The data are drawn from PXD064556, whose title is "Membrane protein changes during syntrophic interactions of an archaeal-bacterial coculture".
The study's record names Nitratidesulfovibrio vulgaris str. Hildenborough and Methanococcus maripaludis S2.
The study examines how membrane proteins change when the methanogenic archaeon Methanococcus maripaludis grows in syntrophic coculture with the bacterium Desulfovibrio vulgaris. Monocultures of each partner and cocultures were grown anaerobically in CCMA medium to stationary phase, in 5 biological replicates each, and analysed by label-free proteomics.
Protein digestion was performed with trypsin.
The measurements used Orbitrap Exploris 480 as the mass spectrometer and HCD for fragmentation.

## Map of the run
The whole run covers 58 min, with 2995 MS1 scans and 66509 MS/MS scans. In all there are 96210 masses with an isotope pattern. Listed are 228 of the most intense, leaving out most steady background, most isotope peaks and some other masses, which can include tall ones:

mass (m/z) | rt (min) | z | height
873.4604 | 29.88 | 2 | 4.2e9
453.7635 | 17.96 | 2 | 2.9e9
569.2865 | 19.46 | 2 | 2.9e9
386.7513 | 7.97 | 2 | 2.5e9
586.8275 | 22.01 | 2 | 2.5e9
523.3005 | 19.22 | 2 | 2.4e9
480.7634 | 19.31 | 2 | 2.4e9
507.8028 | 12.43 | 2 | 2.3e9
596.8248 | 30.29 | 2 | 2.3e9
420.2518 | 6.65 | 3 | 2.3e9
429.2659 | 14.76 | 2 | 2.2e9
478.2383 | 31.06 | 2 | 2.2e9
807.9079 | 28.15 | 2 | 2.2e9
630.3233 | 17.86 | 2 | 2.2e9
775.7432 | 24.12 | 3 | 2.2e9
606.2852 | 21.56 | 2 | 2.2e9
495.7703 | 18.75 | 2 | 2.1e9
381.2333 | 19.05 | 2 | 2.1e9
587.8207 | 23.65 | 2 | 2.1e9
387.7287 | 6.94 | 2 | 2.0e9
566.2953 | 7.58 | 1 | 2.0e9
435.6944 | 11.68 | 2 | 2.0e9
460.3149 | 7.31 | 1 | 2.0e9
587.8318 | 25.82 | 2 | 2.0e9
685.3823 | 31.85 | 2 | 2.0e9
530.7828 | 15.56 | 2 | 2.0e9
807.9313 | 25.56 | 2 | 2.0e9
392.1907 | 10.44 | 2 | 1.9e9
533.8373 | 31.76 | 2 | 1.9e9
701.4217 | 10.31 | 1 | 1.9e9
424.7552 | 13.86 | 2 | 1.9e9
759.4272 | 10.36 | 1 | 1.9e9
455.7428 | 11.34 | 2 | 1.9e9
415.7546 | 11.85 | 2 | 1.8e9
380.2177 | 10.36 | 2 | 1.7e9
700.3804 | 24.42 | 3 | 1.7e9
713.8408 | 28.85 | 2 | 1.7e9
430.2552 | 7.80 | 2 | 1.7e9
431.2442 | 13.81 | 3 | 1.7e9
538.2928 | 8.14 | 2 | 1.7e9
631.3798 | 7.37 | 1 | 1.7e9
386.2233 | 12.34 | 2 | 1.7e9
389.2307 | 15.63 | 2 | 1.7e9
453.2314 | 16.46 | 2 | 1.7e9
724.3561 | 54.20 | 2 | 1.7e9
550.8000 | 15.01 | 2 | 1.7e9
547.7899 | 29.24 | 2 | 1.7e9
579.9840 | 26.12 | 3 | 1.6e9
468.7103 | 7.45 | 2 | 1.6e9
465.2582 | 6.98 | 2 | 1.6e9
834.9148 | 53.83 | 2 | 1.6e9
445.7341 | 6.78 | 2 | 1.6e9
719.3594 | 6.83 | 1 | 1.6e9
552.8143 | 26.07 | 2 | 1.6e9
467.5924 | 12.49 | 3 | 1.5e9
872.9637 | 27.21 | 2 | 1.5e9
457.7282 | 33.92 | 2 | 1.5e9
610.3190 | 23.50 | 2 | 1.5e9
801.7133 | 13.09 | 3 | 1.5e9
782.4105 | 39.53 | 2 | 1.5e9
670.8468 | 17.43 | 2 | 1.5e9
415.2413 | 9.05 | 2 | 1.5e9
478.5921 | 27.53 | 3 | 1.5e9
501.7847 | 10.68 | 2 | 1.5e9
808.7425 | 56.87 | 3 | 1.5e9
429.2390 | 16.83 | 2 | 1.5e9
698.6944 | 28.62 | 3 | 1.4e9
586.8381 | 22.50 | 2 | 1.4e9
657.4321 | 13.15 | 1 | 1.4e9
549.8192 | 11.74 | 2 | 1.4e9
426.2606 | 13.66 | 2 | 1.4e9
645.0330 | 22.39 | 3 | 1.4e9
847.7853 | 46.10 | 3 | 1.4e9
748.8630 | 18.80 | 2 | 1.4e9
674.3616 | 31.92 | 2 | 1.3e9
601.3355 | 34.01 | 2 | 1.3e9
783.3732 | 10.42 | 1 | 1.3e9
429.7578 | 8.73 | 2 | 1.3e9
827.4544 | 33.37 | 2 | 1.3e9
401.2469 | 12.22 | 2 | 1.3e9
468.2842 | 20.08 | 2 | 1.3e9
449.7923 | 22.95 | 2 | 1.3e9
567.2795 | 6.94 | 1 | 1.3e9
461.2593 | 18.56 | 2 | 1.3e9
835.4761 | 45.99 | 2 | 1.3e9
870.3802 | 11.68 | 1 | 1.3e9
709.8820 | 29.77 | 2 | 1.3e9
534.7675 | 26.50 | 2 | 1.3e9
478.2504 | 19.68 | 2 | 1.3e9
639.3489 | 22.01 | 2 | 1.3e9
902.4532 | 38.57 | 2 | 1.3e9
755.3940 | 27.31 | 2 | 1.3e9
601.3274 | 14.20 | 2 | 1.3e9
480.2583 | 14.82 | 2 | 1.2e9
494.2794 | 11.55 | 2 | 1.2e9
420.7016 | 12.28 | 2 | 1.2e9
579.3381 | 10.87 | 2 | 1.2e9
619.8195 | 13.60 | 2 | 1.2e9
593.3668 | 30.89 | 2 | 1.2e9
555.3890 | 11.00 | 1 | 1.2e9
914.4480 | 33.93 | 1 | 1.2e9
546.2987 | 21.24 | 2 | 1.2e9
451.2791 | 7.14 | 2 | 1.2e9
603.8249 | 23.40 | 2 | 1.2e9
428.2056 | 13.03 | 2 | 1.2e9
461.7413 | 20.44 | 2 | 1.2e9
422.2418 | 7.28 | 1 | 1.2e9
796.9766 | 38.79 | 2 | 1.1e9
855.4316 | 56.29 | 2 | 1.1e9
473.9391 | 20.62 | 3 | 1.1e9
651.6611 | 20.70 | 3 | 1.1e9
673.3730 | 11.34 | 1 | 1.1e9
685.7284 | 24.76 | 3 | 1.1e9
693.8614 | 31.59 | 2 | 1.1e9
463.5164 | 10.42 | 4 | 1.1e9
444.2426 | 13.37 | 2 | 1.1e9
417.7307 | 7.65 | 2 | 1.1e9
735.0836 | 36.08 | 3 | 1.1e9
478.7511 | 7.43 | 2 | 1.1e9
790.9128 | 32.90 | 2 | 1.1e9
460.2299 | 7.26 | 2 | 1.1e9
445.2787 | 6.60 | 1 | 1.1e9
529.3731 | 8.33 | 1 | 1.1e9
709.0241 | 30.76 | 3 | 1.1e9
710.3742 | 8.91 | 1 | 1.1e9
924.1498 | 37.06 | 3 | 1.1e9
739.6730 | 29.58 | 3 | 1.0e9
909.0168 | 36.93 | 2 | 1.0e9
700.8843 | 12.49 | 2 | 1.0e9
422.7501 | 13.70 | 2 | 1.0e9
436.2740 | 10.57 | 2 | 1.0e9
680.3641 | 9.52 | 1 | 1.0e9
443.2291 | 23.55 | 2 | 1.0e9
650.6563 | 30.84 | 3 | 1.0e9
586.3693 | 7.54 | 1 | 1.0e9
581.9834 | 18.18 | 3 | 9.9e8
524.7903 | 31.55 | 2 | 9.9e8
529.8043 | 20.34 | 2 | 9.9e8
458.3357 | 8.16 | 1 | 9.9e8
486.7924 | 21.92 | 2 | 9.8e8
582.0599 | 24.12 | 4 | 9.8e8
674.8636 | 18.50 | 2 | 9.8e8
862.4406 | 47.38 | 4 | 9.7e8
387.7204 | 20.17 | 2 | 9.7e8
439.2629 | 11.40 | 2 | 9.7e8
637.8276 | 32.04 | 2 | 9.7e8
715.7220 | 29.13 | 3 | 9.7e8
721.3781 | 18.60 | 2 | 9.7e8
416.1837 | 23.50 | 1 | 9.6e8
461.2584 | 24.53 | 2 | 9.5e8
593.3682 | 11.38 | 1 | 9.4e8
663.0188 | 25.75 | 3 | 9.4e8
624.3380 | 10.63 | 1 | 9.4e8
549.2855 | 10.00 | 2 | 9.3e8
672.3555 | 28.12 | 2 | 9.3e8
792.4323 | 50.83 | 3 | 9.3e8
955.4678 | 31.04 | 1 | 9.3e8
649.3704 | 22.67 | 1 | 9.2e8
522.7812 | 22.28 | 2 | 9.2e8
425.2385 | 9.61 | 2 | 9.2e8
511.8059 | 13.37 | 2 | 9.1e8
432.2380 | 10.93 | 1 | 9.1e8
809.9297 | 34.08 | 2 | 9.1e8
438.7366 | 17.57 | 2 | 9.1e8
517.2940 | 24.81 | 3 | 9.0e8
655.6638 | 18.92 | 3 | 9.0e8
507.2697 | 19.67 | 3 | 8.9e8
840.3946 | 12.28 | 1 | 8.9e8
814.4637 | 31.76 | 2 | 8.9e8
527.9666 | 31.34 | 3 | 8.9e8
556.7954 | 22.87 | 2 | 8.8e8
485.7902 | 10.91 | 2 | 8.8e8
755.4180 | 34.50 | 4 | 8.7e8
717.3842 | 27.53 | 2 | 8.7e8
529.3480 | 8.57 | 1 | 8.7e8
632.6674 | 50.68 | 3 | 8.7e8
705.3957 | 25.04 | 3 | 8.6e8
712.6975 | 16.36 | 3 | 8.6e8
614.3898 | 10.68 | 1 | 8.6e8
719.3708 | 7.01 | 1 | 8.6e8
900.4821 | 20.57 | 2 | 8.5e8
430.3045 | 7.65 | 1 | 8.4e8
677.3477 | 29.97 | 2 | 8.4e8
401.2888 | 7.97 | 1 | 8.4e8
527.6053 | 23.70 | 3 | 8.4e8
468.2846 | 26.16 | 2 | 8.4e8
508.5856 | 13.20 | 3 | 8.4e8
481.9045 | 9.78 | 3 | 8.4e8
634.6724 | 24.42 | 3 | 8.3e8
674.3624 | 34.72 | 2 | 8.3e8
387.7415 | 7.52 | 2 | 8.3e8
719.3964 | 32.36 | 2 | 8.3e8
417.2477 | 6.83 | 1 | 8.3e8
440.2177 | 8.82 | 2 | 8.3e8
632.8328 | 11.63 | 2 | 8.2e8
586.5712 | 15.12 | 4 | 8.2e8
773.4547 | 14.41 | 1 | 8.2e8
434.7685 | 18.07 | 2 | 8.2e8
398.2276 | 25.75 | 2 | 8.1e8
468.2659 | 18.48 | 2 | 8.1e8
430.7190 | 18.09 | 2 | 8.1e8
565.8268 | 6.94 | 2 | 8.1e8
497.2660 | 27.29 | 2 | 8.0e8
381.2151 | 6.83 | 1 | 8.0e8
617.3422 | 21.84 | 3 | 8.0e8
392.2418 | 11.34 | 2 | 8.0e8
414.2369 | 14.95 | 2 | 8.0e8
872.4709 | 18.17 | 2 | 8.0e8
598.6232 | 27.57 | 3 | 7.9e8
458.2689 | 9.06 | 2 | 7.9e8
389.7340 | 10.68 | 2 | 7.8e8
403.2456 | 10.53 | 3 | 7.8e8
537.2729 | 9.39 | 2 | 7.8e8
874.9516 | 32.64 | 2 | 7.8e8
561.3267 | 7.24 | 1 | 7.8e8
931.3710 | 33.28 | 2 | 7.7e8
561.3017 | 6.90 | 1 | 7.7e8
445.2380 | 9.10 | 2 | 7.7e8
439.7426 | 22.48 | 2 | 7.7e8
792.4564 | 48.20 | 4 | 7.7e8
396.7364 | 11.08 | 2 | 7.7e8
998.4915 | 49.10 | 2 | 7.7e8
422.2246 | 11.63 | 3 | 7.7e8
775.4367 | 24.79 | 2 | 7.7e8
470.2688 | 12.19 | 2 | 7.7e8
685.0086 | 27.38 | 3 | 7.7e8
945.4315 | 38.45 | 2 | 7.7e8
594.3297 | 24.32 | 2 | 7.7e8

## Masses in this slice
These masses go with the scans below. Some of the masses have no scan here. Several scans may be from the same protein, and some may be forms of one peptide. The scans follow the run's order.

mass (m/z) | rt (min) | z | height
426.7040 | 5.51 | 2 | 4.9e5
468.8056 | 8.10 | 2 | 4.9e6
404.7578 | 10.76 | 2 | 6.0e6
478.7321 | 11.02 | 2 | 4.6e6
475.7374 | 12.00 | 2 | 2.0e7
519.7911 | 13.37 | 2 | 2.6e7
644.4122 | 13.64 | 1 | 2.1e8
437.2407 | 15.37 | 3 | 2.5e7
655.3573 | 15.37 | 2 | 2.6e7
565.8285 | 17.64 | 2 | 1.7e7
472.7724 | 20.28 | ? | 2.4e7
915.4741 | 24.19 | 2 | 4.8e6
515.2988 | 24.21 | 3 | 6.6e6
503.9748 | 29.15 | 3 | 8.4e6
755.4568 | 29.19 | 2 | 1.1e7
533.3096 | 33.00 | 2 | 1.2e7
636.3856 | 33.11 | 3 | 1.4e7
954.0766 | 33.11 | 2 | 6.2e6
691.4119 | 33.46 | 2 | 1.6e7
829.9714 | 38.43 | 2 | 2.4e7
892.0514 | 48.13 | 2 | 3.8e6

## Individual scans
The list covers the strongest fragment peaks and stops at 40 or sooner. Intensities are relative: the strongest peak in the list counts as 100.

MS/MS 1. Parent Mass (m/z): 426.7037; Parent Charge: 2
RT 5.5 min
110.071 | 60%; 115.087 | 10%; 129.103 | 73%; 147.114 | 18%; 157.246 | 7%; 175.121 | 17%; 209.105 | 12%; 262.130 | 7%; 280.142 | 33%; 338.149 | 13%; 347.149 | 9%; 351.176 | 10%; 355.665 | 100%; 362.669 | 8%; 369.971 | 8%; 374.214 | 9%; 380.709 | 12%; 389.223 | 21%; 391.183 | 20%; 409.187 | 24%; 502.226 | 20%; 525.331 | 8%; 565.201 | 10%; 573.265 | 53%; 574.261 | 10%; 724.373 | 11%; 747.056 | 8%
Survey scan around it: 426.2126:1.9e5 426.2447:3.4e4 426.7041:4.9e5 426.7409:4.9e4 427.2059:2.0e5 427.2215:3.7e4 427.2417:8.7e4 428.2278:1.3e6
First choice: none found

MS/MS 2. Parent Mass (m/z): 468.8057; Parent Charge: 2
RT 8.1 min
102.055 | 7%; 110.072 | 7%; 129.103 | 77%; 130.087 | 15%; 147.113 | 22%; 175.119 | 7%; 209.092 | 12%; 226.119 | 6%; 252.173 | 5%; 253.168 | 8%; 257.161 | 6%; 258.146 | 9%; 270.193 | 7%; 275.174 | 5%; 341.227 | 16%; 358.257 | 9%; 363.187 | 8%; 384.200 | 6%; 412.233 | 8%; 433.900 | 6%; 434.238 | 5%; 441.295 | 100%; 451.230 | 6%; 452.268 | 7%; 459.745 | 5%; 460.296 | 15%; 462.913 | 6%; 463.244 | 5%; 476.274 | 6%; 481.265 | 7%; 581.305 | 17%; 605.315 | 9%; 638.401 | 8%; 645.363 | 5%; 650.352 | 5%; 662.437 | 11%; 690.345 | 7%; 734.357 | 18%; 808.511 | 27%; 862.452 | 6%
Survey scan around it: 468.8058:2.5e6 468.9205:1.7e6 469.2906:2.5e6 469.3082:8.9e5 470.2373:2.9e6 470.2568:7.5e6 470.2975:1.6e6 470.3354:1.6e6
First choice: KGILLHQK (0.99)
Marked peaks: 147.113: y1, 275.174: y2, 412.233: y3, 638.401: y5, 808.511: y7, 662.437: b6, 129.103: y1-H2O, 130.087: y1-NH3, 257.161: y2-H2O, 258.146: y2-NH3, 460.296: precursor-NH3^2+, 110.072: imm. H
Probably co-isolated: NKAEVKEELSEK/3 at m/z 468.59, with 363.187: y3, 476.274: y4, 605.315: y5, 734.357: y6, 862.452: y7

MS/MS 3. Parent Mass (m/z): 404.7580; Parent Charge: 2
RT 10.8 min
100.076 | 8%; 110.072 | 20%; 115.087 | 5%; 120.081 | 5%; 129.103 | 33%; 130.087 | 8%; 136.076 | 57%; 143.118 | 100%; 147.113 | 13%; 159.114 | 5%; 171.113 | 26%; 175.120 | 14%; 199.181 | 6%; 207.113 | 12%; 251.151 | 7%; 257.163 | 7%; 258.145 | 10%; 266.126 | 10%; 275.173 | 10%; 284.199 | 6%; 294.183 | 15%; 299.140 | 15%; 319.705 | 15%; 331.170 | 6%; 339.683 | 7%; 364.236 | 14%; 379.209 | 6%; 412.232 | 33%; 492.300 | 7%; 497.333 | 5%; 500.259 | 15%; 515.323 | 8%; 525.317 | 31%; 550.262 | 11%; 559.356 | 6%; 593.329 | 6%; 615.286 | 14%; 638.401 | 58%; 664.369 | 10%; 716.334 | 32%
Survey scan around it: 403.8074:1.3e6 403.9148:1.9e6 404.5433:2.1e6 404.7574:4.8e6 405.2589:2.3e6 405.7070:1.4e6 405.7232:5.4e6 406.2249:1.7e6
Relative to scan 2, this peptide measures about 128.10 Da lighter. Shared peaks include that scan's y1, y2, y3 and y5.
First choice: GILLHQK (0.99)
Marked peaks: 147.113: y1, 275.173: y2, 412.232: y3, 525.317: y4, 638.401: y5, 319.705: y5^2+, 171.113: b2, 284.199: b3, 129.103: y1-H2O, 130.087: y1-NH3, 257.163: y2-H2O, 258.145: y2-NH3, 143.118: a2, 251.151: int(LH), 266.126: int(HQ), 364.236: int(LLH), 379.209: int(LHQ), 110.072: imm. H

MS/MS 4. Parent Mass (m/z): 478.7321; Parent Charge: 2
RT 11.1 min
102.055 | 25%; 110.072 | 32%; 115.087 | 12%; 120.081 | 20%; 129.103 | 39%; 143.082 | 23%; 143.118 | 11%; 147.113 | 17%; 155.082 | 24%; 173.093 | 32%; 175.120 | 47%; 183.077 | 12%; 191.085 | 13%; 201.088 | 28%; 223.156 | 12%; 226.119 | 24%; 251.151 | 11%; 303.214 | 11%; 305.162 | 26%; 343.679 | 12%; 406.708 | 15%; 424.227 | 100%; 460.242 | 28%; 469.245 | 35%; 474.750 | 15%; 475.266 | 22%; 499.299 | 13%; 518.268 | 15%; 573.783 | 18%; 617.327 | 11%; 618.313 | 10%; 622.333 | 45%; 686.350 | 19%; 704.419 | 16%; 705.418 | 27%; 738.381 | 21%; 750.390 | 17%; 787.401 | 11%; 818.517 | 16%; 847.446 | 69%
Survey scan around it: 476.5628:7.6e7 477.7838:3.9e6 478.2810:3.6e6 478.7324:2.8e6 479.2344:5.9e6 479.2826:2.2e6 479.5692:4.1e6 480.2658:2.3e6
First choice: no confident match

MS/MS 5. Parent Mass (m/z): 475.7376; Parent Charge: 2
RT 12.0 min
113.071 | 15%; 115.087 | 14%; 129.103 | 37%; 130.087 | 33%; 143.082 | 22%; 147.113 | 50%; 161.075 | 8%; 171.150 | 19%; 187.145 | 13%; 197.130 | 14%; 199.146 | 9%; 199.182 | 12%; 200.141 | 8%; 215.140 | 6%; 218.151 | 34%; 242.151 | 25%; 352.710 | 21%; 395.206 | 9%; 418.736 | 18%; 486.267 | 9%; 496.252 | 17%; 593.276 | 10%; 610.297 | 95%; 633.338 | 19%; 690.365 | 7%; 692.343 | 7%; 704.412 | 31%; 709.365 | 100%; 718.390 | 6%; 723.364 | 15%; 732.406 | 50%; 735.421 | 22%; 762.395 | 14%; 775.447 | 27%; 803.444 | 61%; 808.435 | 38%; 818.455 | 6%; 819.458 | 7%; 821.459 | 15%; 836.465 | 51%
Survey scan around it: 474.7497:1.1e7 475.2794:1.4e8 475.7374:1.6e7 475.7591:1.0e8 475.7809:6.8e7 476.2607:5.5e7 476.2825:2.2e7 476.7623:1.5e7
First choice: GMTNLEASK (0.65); or GMTNIEASK (0.25)
The I/L forms fit the peaks equally well.
Marked peaks, assuming the first: 147.113: y1, 762.395: y7, 129.103: y1-H2O, 130.087: y1-NH3, 161.075: a2
Probably co-isolated: LTDRFVAK/2 at m/z 475.28, with 215.140: b2, 218.151: y2, 486.267: b4, 633.338: b5, 732.406: b6, 803.444: b7, 836.465: y7

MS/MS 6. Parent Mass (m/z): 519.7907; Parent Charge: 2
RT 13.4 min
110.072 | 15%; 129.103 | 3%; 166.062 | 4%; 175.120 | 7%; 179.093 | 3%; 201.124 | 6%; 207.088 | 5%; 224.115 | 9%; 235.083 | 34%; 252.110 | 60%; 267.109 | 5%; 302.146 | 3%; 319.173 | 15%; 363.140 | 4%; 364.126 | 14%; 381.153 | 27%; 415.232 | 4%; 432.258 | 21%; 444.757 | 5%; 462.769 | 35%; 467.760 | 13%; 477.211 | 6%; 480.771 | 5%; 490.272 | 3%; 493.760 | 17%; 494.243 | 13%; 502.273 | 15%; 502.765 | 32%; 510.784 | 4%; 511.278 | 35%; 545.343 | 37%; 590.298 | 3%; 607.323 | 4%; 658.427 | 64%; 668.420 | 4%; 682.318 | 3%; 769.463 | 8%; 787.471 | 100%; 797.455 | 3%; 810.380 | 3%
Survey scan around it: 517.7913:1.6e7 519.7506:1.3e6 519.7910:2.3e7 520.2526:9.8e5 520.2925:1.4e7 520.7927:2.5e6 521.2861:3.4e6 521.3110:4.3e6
First choice: NHEILIGSR (0.99)
Marked peaks: 175.120: y1, 319.173: y3, 432.258: y4, 545.343: y5, 658.427: y6, 787.471: y7, 462.769: y8^2+, 252.110: b2, 381.153: b3, 494.243: b4, 607.323: b5, 302.146: y3-NH3, 415.232: y4-NH3, 769.463: y7-H2O, 235.083: b2-NH3, 363.140: b3-H2O, 364.126: b3-NH3, 477.211: b4-NH3, 590.298: b5-NH3, 224.115: a2, 510.784: precursor-H2O^2+, 511.278: precursor-NH3^2+, 267.109: int(HE), 110.072: imm. H

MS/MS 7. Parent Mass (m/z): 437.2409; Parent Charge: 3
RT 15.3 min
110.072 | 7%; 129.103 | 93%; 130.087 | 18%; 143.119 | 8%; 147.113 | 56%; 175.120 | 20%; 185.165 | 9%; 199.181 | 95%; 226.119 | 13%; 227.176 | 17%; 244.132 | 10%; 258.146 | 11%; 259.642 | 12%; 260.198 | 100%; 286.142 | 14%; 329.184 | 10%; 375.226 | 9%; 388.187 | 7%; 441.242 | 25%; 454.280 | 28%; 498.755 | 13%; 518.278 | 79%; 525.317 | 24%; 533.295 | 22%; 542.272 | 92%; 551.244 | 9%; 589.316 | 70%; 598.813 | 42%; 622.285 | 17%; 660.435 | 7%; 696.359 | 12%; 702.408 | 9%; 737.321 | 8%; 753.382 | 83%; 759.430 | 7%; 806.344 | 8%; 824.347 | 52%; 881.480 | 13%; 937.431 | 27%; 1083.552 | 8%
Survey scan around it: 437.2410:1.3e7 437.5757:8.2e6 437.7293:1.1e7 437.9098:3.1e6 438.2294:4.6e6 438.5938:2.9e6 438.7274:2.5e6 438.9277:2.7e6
First choice: IISDKGYSADIK (0.99)
Marked peaks: 147.113: y1, 260.198: y2, 375.226: y3, 533.295: y5, 696.359: y6, 753.382: y7, 881.480: y8, 441.242: y8^2+, 498.755: y9^2+, 542.272: y10^2+, 598.813: y11^2+, 227.176: b2, 129.103: y1-H2O, 130.087: y1-NH3, 258.146: y5-H2O^2+, 199.181: a2, 244.132: int(DK), 388.187: int(SDKG)

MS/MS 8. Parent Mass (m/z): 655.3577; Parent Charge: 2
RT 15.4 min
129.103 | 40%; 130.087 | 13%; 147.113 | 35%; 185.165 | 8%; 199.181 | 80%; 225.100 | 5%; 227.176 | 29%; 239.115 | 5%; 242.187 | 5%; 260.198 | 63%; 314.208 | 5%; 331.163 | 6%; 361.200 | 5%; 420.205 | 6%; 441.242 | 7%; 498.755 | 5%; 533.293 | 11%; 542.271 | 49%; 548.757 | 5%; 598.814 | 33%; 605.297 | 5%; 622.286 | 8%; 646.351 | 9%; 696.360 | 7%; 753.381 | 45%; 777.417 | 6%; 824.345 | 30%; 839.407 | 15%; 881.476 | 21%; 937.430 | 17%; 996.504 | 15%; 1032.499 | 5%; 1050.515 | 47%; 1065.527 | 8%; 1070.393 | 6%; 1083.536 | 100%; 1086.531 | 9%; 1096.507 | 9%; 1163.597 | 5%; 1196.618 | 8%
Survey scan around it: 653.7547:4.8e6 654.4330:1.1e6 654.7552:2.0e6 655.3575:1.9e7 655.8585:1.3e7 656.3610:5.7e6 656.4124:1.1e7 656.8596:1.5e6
The same neutral mass as scan 7, in a different charge state and at about the same time. Recurring here: scan 7's y5, y6, y7, y8, y8^2+, y9^2+, y10^2+ and y11^2+.
First choice: IISDKGYSADIK (0.99)
Marked peaks: 147.113: y1, 260.198: y2, 533.293: y5, 696.360: y6, 753.381: y7, 881.476: y8, 441.242: y8^2+, 996.504: y9, 498.755: y9^2+, 1083.536: y10, 542.271: y10^2+, 1196.618: y11, 598.814: y11^2+, 227.176: b2, 314.208: b3, 777.417: b7, 1050.515: b10, 1163.597: b11, 129.103: y1-H2O, 130.087: y1-NH3, 242.187: y2-H2O, 1065.527: y10-H2O, 1032.499: b10-H2O, 199.181: a2, 646.351: precursor-H2O^2+, 331.163: int(SDK)

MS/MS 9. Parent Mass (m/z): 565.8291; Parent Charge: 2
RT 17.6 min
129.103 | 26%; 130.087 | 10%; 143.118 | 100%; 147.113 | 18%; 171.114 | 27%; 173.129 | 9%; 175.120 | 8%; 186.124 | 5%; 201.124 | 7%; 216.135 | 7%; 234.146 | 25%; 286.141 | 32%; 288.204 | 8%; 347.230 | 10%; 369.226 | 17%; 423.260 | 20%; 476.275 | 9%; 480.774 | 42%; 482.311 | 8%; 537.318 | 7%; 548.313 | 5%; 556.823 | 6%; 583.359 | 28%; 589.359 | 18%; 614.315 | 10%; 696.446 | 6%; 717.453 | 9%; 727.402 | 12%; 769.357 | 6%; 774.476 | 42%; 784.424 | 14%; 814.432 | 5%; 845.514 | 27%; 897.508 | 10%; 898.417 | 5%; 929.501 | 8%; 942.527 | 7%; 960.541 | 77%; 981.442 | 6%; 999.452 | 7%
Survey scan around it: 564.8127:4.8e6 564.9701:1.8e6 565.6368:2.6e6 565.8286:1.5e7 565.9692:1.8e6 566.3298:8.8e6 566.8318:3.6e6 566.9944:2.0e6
First choice: GIDAGKLEISK (0.99)
Marked peaks: 147.113: y1, 234.146: y2, 347.230: y3, 476.275: y4, 589.359: y5, 717.453: y6, 774.476: y7, 845.514: y8, 423.260: y8^2+, 960.541: y9, 480.774: y9^2+, 537.318: y10^2+, 171.114: b2, 286.141: b3, 784.424: b8, 897.508: b9, 129.103: y1-H2O, 130.087: y1-NH3, 216.135: y2-H2O, 942.527: y9-H2O, 143.118: a2, 556.823: precursor-H2O^2+, 173.129: int(IS-CO), 186.124: int(GK), 201.124: int(IS)
Probably co-isolated: GRNPQTDETITLPPR/3 at m/z 565.64, with 175.120: y1, 369.226: y3, 482.311: y4, 583.359: y5, 696.446: y6, 769.357: b7, 999.452: b9

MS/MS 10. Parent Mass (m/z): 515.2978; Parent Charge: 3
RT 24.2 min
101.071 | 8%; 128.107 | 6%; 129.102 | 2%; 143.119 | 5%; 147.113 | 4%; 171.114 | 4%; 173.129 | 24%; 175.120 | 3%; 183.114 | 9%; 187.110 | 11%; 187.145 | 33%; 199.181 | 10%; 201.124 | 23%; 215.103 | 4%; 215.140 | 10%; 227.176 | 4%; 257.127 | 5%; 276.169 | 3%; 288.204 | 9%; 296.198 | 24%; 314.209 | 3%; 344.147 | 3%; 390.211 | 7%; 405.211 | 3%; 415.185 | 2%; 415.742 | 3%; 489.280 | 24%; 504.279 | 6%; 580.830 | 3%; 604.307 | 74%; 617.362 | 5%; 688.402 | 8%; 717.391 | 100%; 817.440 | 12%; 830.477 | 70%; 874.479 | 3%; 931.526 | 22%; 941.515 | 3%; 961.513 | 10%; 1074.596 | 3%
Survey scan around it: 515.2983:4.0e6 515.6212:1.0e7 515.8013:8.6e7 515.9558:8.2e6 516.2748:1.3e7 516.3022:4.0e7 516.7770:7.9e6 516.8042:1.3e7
First choice: VANVTGLDISKDAIK (0.60)
Marked peaks: 147.113: y1, 580.830: y11^2+, 171.114: b2, 129.102: y1-H2O, 314.209: y3-NH3, 143.119: a2
Probably co-isolated: VTILDVNTR/2 at m/z 515.80, with 175.120: y1, 201.124: b2, 276.169: y2, 390.211: y3, 489.280: y4, 604.307: y5, 717.391: y6, 830.477: y7, 931.526: y8

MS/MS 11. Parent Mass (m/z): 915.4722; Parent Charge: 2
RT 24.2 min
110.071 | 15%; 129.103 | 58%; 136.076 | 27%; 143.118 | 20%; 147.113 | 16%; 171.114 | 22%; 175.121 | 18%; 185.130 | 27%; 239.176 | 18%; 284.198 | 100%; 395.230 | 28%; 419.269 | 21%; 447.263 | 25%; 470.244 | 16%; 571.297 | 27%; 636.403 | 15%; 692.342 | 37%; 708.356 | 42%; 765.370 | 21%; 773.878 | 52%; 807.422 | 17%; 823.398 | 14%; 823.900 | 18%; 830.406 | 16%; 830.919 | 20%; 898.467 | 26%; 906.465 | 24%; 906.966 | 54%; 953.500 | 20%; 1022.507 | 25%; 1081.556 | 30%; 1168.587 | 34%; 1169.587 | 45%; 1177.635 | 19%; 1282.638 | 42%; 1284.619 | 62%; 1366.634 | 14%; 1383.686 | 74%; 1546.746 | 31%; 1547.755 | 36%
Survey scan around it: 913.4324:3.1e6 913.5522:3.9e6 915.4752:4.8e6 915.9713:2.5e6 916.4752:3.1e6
First choice: GIIYTNSGASDDKITFK (0.99)
Marked peaks: 147.113: y1, 395.230: y3, 636.403: y5, 953.500: y8, 1081.556: y10, 1168.587: y11, 1282.638: y12, 1383.686: y13, 692.342: y13^2+, 1546.746: y14, 773.878: y14^2+, 830.406: y15^2+, 171.114: b2, 284.198: b3, 447.263: b4, 129.103: y1-H2O, 1366.634: y13-NH3, 765.370: y14-NH3^2+, 143.118: a2, 419.269: a4, 906.465: precursor-H2O^2+, 906.966: precursor-NH3^2+, 136.076: imm. Y, 1547.755: y14 iso1
Probably co-isolated: LAVYVDFNTVHTTHGR/2 at m/z 915.47, with 175.121: y1, 185.130: b2, 571.297: y5, 708.356: y6, 807.422: y7, 1169.587: y10, 1284.619: y11

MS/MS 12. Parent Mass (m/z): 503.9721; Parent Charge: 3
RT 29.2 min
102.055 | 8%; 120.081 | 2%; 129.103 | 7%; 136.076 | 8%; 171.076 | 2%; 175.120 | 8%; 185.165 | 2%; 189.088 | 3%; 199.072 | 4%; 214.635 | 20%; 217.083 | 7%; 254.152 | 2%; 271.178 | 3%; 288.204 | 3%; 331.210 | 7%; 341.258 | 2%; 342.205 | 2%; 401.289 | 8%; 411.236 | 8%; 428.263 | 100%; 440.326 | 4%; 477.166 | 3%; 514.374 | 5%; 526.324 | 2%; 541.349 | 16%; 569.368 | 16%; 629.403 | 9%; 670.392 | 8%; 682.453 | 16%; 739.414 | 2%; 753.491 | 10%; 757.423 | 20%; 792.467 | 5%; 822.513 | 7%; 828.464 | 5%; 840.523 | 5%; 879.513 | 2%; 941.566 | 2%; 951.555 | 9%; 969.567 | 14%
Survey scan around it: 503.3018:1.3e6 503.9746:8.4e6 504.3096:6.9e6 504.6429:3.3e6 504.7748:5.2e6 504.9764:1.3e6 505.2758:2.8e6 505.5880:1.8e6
First choice: KVIVELASEIPGVR (0.99)
Marked peaks: 175.120: y1, 331.210: y3, 428.263: y4, 214.635: y4^2+, 541.349: y5, 271.178: y5^2+, 670.392: y6, 757.423: y7, 828.464: y8, 341.258: b3, 440.326: b4, 569.368: b5, 682.453: b6, 753.491: b7, 840.523: b8, 969.567: b9, 411.236: y4-NH3, 739.414: y7-H2O, 822.513: b8-H2O, 951.555: b9-H2O, 941.566: a9, 254.152: int(PGV), 342.205: int(IVE), 102.055: imm. E
Probably co-isolated: ESYDILLR/2 at m/z 504.78, with 217.083: b2, 288.204: y2, 401.289: y3, 514.374: y4, 629.403: y5, 792.467: y6

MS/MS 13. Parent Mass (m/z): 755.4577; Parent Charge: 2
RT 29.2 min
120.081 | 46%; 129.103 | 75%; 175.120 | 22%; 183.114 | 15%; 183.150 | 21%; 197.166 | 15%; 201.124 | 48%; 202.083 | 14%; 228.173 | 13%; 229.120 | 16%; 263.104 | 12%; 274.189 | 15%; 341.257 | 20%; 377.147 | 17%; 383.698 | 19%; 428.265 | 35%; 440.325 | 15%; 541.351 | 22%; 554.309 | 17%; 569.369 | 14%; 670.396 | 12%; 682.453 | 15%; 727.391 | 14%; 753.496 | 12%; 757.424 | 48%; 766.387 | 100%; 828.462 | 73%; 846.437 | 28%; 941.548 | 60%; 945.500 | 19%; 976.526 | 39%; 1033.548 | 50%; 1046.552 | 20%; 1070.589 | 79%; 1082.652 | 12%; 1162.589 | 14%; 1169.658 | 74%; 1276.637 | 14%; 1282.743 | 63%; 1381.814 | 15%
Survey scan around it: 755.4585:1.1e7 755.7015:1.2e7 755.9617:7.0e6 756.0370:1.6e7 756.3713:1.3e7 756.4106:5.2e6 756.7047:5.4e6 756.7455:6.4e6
The same neutral mass as scan 12, at another charge and at about the same time. The peaks in common include that scan's b6, b7, y1, y4, y5, y6, y7 and y8.
First choice: KVIVELASEIPGVR (0.99)
Marked peaks: 175.120: y1, 274.189: y2, 428.265: y4, 541.351: y5, 670.396: y6, 757.424: y7, 828.462: y8, 941.548: y9, 1070.589: y10, 1169.658: y11, 1282.743: y12, 1381.814: y13, 228.173: b2, 341.257: b3, 440.325: b4, 569.369: b5, 682.453: b6, 753.496: b7, 1082.652: b10
Probably co-isolated: EVFDNLEAANEGPLPDEHLR/3 at m/z 755.70, with 229.120: b2, 554.309: y4, 766.387: y6, 976.526: y8, 1033.548: y9, 1162.589: y10, 1276.637: y11

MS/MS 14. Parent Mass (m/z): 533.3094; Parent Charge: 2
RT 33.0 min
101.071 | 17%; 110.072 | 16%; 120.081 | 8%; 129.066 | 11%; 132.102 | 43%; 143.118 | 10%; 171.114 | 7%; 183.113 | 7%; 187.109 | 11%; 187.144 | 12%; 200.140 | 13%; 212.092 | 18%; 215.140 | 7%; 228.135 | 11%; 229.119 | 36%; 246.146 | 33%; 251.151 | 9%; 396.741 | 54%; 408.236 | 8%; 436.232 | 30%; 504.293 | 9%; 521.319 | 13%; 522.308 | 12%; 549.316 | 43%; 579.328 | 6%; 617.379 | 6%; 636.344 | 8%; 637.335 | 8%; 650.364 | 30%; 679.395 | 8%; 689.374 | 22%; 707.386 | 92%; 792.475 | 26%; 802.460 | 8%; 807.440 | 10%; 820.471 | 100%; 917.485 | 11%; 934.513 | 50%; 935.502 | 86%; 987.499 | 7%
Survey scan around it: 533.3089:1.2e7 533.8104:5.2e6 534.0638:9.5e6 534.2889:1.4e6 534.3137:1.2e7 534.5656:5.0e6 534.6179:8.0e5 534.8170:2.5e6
First choice: GAGIHITGLNL (0.75); or GAGIHITGLNI (0.25)
The I/L forms fit the peaks equally well.
Marked peaks, assuming the first: 132.102: y1, 246.146: y2, 129.066: b2, 436.232: b5, 549.316: b6, 650.364: b7, 707.386: b8, 820.471: b9, 934.513: b10, 228.135: y2-H2O, 229.119: y2-NH3, 689.374: b8-H2O, 802.460: b9-H2O, 917.485: b10-NH3, 101.071: a2, 408.236: a5, 521.319: a6, 679.395: a8, 792.475: a9, 143.118: int(GI-CO), 171.114: int(GI), 187.144: int(IT-CO), 215.140: int(IT), 251.151: int(IH), 110.072: imm. H

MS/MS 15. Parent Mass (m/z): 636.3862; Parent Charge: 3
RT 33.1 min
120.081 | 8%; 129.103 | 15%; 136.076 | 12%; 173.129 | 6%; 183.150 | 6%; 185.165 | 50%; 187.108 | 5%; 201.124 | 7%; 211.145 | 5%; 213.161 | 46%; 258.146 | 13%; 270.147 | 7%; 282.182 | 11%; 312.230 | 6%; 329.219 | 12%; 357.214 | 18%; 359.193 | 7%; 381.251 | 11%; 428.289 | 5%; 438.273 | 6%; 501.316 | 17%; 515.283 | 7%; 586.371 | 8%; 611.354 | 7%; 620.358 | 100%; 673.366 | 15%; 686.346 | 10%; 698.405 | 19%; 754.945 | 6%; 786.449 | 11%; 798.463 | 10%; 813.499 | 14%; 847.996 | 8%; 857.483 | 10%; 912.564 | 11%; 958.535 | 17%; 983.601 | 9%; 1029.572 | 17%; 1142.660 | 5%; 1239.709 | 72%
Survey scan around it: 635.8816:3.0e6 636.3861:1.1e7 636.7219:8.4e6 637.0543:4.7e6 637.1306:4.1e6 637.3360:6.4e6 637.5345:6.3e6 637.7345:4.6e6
First choice: IVVSIGVPLATAIGDKPTR (0.99)
Marked peaks: 501.316: y4, 673.366: y6, 786.449: y7, 857.483: y8, 958.535: y9, 1029.572: y10, 1142.660: y11, 1239.709: y12, 620.358: y12^2+, 698.405: y14^2+, 754.945: y15^2+, 798.463: y16^2+, 847.996: y17^2+, 213.161: b2, 312.230: b3, 611.354: y12-H2O^2+, 381.251: b4-H2O, 185.165: a2, 173.129: int(SI-CO), 183.150: int(PL-CO), 187.108: int(VS), 201.124: int(SI), 211.145: int(PL), 258.146: int(SIG), 282.182: int(PLA), 357.214: int(VSIG)

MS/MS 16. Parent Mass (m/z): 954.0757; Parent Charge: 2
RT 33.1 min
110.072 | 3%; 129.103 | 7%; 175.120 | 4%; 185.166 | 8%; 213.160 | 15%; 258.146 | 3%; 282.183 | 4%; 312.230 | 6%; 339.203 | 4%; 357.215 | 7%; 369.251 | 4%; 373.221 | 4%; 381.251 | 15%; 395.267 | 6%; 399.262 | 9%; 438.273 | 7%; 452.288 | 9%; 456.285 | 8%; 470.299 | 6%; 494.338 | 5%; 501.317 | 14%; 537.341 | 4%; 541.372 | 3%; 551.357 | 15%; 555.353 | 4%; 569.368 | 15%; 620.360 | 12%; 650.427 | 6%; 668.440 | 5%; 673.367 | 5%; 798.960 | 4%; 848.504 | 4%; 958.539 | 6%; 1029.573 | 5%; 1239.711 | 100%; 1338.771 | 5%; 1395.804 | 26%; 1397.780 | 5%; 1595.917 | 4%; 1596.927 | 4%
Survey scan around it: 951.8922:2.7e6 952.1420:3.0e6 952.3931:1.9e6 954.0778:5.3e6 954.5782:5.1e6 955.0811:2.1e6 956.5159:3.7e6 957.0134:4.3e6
The same neutral mass as scan 15, in a different charge state and at about the same time. The peaks in common include scan 15's b2, b3, y4, y6, y9, y10, y12 and y12^2+.
First choice: IVVSIGVPLATAIGDKPTR (0.99)
Marked peaks: 175.120: y1, 373.221: y3, 501.317: y4, 673.367: y6, 958.539: y9, 1029.573: y10, 1239.711: y12, 620.360: y12^2+, 1338.771: y13, 1395.804: y14, 1595.917: y16, 213.160: b2, 312.230: b3, 399.262: b4, 569.368: b6, 668.440: b7, 381.251: b4-H2O, 494.338: b5-H2O, 551.357: b6-H2O, 650.427: b7-H2O, 185.166: a2, 541.372: a6, 258.146: int(SIG), 282.183: int(PLA), 357.215: int(VSIG), 1596.927: y16 iso1

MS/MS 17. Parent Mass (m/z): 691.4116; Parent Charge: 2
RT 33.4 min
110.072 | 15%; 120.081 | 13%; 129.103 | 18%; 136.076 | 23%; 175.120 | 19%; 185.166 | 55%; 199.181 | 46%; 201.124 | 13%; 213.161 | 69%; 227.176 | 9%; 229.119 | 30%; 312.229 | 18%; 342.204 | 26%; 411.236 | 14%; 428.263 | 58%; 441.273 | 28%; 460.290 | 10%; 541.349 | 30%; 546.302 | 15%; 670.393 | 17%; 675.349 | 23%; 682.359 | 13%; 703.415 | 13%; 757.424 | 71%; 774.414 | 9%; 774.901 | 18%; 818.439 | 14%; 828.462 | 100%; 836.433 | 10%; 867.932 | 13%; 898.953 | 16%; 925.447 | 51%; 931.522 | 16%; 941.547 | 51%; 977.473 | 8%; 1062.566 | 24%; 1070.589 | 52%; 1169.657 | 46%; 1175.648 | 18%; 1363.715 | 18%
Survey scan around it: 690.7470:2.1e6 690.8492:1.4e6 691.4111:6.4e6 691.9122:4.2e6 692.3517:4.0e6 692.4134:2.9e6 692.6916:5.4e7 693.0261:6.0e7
Compared with scan 12, this peptide measures about 128.09 Da lighter. The peaks in common include that scan's y1, y4, y5, y6, y7 and y8. Shifted by that mass: scan 12's b5 to 441.273 (b4 here).
First choice: VIVELASEIPGVR (0.99)
Marked peaks: 175.120: y1, 428.263: y4, 541.349: y5, 670.393: y6, 757.424: y7, 828.462: y8, 941.547: y9, 1070.589: y10, 1169.657: y11, 213.161: b2, 312.229: b3, 441.273: b4, 411.236: y4-NH3, 185.166: a2, 201.124: int(VE-CO), 229.119: int(VE), 342.204: int(IVE)

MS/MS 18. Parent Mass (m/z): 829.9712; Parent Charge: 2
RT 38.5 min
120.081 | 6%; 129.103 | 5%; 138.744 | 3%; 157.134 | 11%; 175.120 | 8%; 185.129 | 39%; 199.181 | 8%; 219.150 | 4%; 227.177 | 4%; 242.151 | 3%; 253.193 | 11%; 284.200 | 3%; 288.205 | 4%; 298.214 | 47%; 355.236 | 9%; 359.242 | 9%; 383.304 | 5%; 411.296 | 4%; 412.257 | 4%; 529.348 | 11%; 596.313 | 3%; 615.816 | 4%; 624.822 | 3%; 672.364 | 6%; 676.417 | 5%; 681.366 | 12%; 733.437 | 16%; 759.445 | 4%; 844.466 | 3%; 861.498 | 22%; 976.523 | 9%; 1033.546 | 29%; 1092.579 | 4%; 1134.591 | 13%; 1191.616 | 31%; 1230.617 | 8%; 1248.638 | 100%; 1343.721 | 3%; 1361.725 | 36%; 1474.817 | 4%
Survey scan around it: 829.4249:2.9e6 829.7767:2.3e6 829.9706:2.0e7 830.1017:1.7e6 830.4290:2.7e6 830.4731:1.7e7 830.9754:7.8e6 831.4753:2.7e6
First choice: IAILGGTGDQGFGLALR (0.99)
Marked peaks: 175.120: y1, 288.205: y2, 359.242: y3, 529.348: y5, 676.417: y6, 733.437: y7, 861.498: y8, 976.523: y9, 1033.546: y10, 1134.591: y11, 1191.616: y12, 596.313: y12^2+, 1248.638: y13, 624.822: y13^2+, 1361.725: y14, 681.366: y14^2+, 1474.817: y15, 185.129: b2, 298.214: b3, 411.296: b4, 844.466: y8-NH3, 1230.617: y13-H2O, 615.816: y13-H2O^2+, 1343.721: y14-H2O, 672.364: y14-H2O^2+, 157.134: a2, 383.304: a4, 199.181: int(IL-CO), 227.177: int(IL), 242.151: int(GLA), 284.200: int(ILG), 355.236: int(AILG), 120.081: imm. F

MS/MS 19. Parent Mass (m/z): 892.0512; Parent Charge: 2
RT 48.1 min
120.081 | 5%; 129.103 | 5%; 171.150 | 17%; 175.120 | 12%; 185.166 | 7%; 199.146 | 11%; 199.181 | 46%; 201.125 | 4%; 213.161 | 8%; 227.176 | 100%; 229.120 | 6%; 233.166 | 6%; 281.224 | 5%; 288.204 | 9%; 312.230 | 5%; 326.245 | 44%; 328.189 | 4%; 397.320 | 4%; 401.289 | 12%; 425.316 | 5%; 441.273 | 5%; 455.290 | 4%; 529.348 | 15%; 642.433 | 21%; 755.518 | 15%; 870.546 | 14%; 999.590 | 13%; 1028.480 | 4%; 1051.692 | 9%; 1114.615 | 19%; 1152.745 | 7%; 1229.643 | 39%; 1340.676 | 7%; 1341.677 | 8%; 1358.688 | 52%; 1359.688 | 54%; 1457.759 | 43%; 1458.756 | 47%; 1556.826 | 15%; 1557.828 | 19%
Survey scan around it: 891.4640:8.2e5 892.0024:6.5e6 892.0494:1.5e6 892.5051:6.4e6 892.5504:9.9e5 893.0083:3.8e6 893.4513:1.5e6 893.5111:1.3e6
First choice: FIEQITPLLIQLNIK (0.60)
Marked peaks: 1051.692: y9, 1152.745: y10, 129.103: y1-H2O, 233.166: a2, 120.081: imm. F

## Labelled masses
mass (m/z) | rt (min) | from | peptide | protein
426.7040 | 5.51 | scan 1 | unassigned | -
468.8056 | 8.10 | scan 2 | KGILLHQK | Methyltransferase domain-containing protein (Q6LYA6)
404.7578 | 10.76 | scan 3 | GILLHQK | Methyltransferase domain-containing protein (Q6LYA6)
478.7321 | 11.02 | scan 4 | unassigned | -
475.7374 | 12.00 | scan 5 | GMTNLEASK (I or L uncertain) | NADP oxidoreductase, coenzyme F420-dependent (Q6LX04)
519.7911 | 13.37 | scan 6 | NHEILIGSR | NADP oxidoreductase, coenzyme F420-dependent (Q6LX04)
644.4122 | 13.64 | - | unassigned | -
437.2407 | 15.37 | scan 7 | IISDKGYSADIK | NADP oxidoreductase, coenzyme F420-dependent (Q6LX04)
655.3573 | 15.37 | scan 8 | IISDKGYSADIK | NADP oxidoreductase, coenzyme F420-dependent (Q6LX04)
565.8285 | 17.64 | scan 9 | GIDAGKLEISK | NADP oxidoreductase, coenzyme F420-dependent (Q6LX04)
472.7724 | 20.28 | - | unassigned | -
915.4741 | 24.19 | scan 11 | GIIYTNSGASDDKITFK | Methyltransferase domain-containing protein (Q6LYA6)
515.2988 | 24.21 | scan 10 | VANVTGLDISKDAIK (uncertain) | Methyltransferase domain-containing protein (Q6LYA6), if the peptide is right
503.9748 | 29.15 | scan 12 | KVIVELASEIPGVR | NADP oxidoreductase, coenzyme F420-dependent (Q6LX04)
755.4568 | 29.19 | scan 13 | KVIVELASEIPGVR | NADP oxidoreductase, coenzyme F420-dependent (Q6LX04)
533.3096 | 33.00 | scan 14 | GAGIHITGLNL (I or L uncertain) | NADP oxidoreductase, coenzyme F420-dependent (Q6LX04)
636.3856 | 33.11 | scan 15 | IVVSIGVPLATAIGDKPTR | NADP oxidoreductase, coenzyme F420-dependent (Q6LX04)
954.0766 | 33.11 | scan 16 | IVVSIGVPLATAIGDKPTR | NADP oxidoreductase, coenzyme F420-dependent (Q6LX04)
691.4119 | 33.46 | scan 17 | VIVELASEIPGVR | NADP oxidoreductase, coenzyme F420-dependent (Q6LX04)
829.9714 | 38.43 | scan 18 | IAILGGTGDQGFGLALR | NADP oxidoreductase, coenzyme F420-dependent (Q6LX04)
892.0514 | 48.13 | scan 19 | FIEQITPLLIQLNIK (uncertain) | NADP oxidoreductase, coenzyme F420-dependent (Q6LX04), if the peptide is right

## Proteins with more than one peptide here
- Scans 2, 3 and 11: 3 peptides of Methyltransferase domain-containing protein (MMP1085, Q6LYA6, Methanococcus maripaludis). These scans cover residues 47-54 and 182-198 of its 224 residues. Scan 10 may belong here too.
- Scans 5, 6, 7, 8, 9, 12, 13, 14, 15, 16, 17 and 18: 9 peptides of NADP oxidoreductase, coenzyme F420-dependent (MMP1550, Q6LX04, Methanococcus maripaludis). These scans cover residues 3-19, 23-31, 46-66, 95-113, 169-193 and 213-223 of its 223 residues. Scan 19 may belong here too.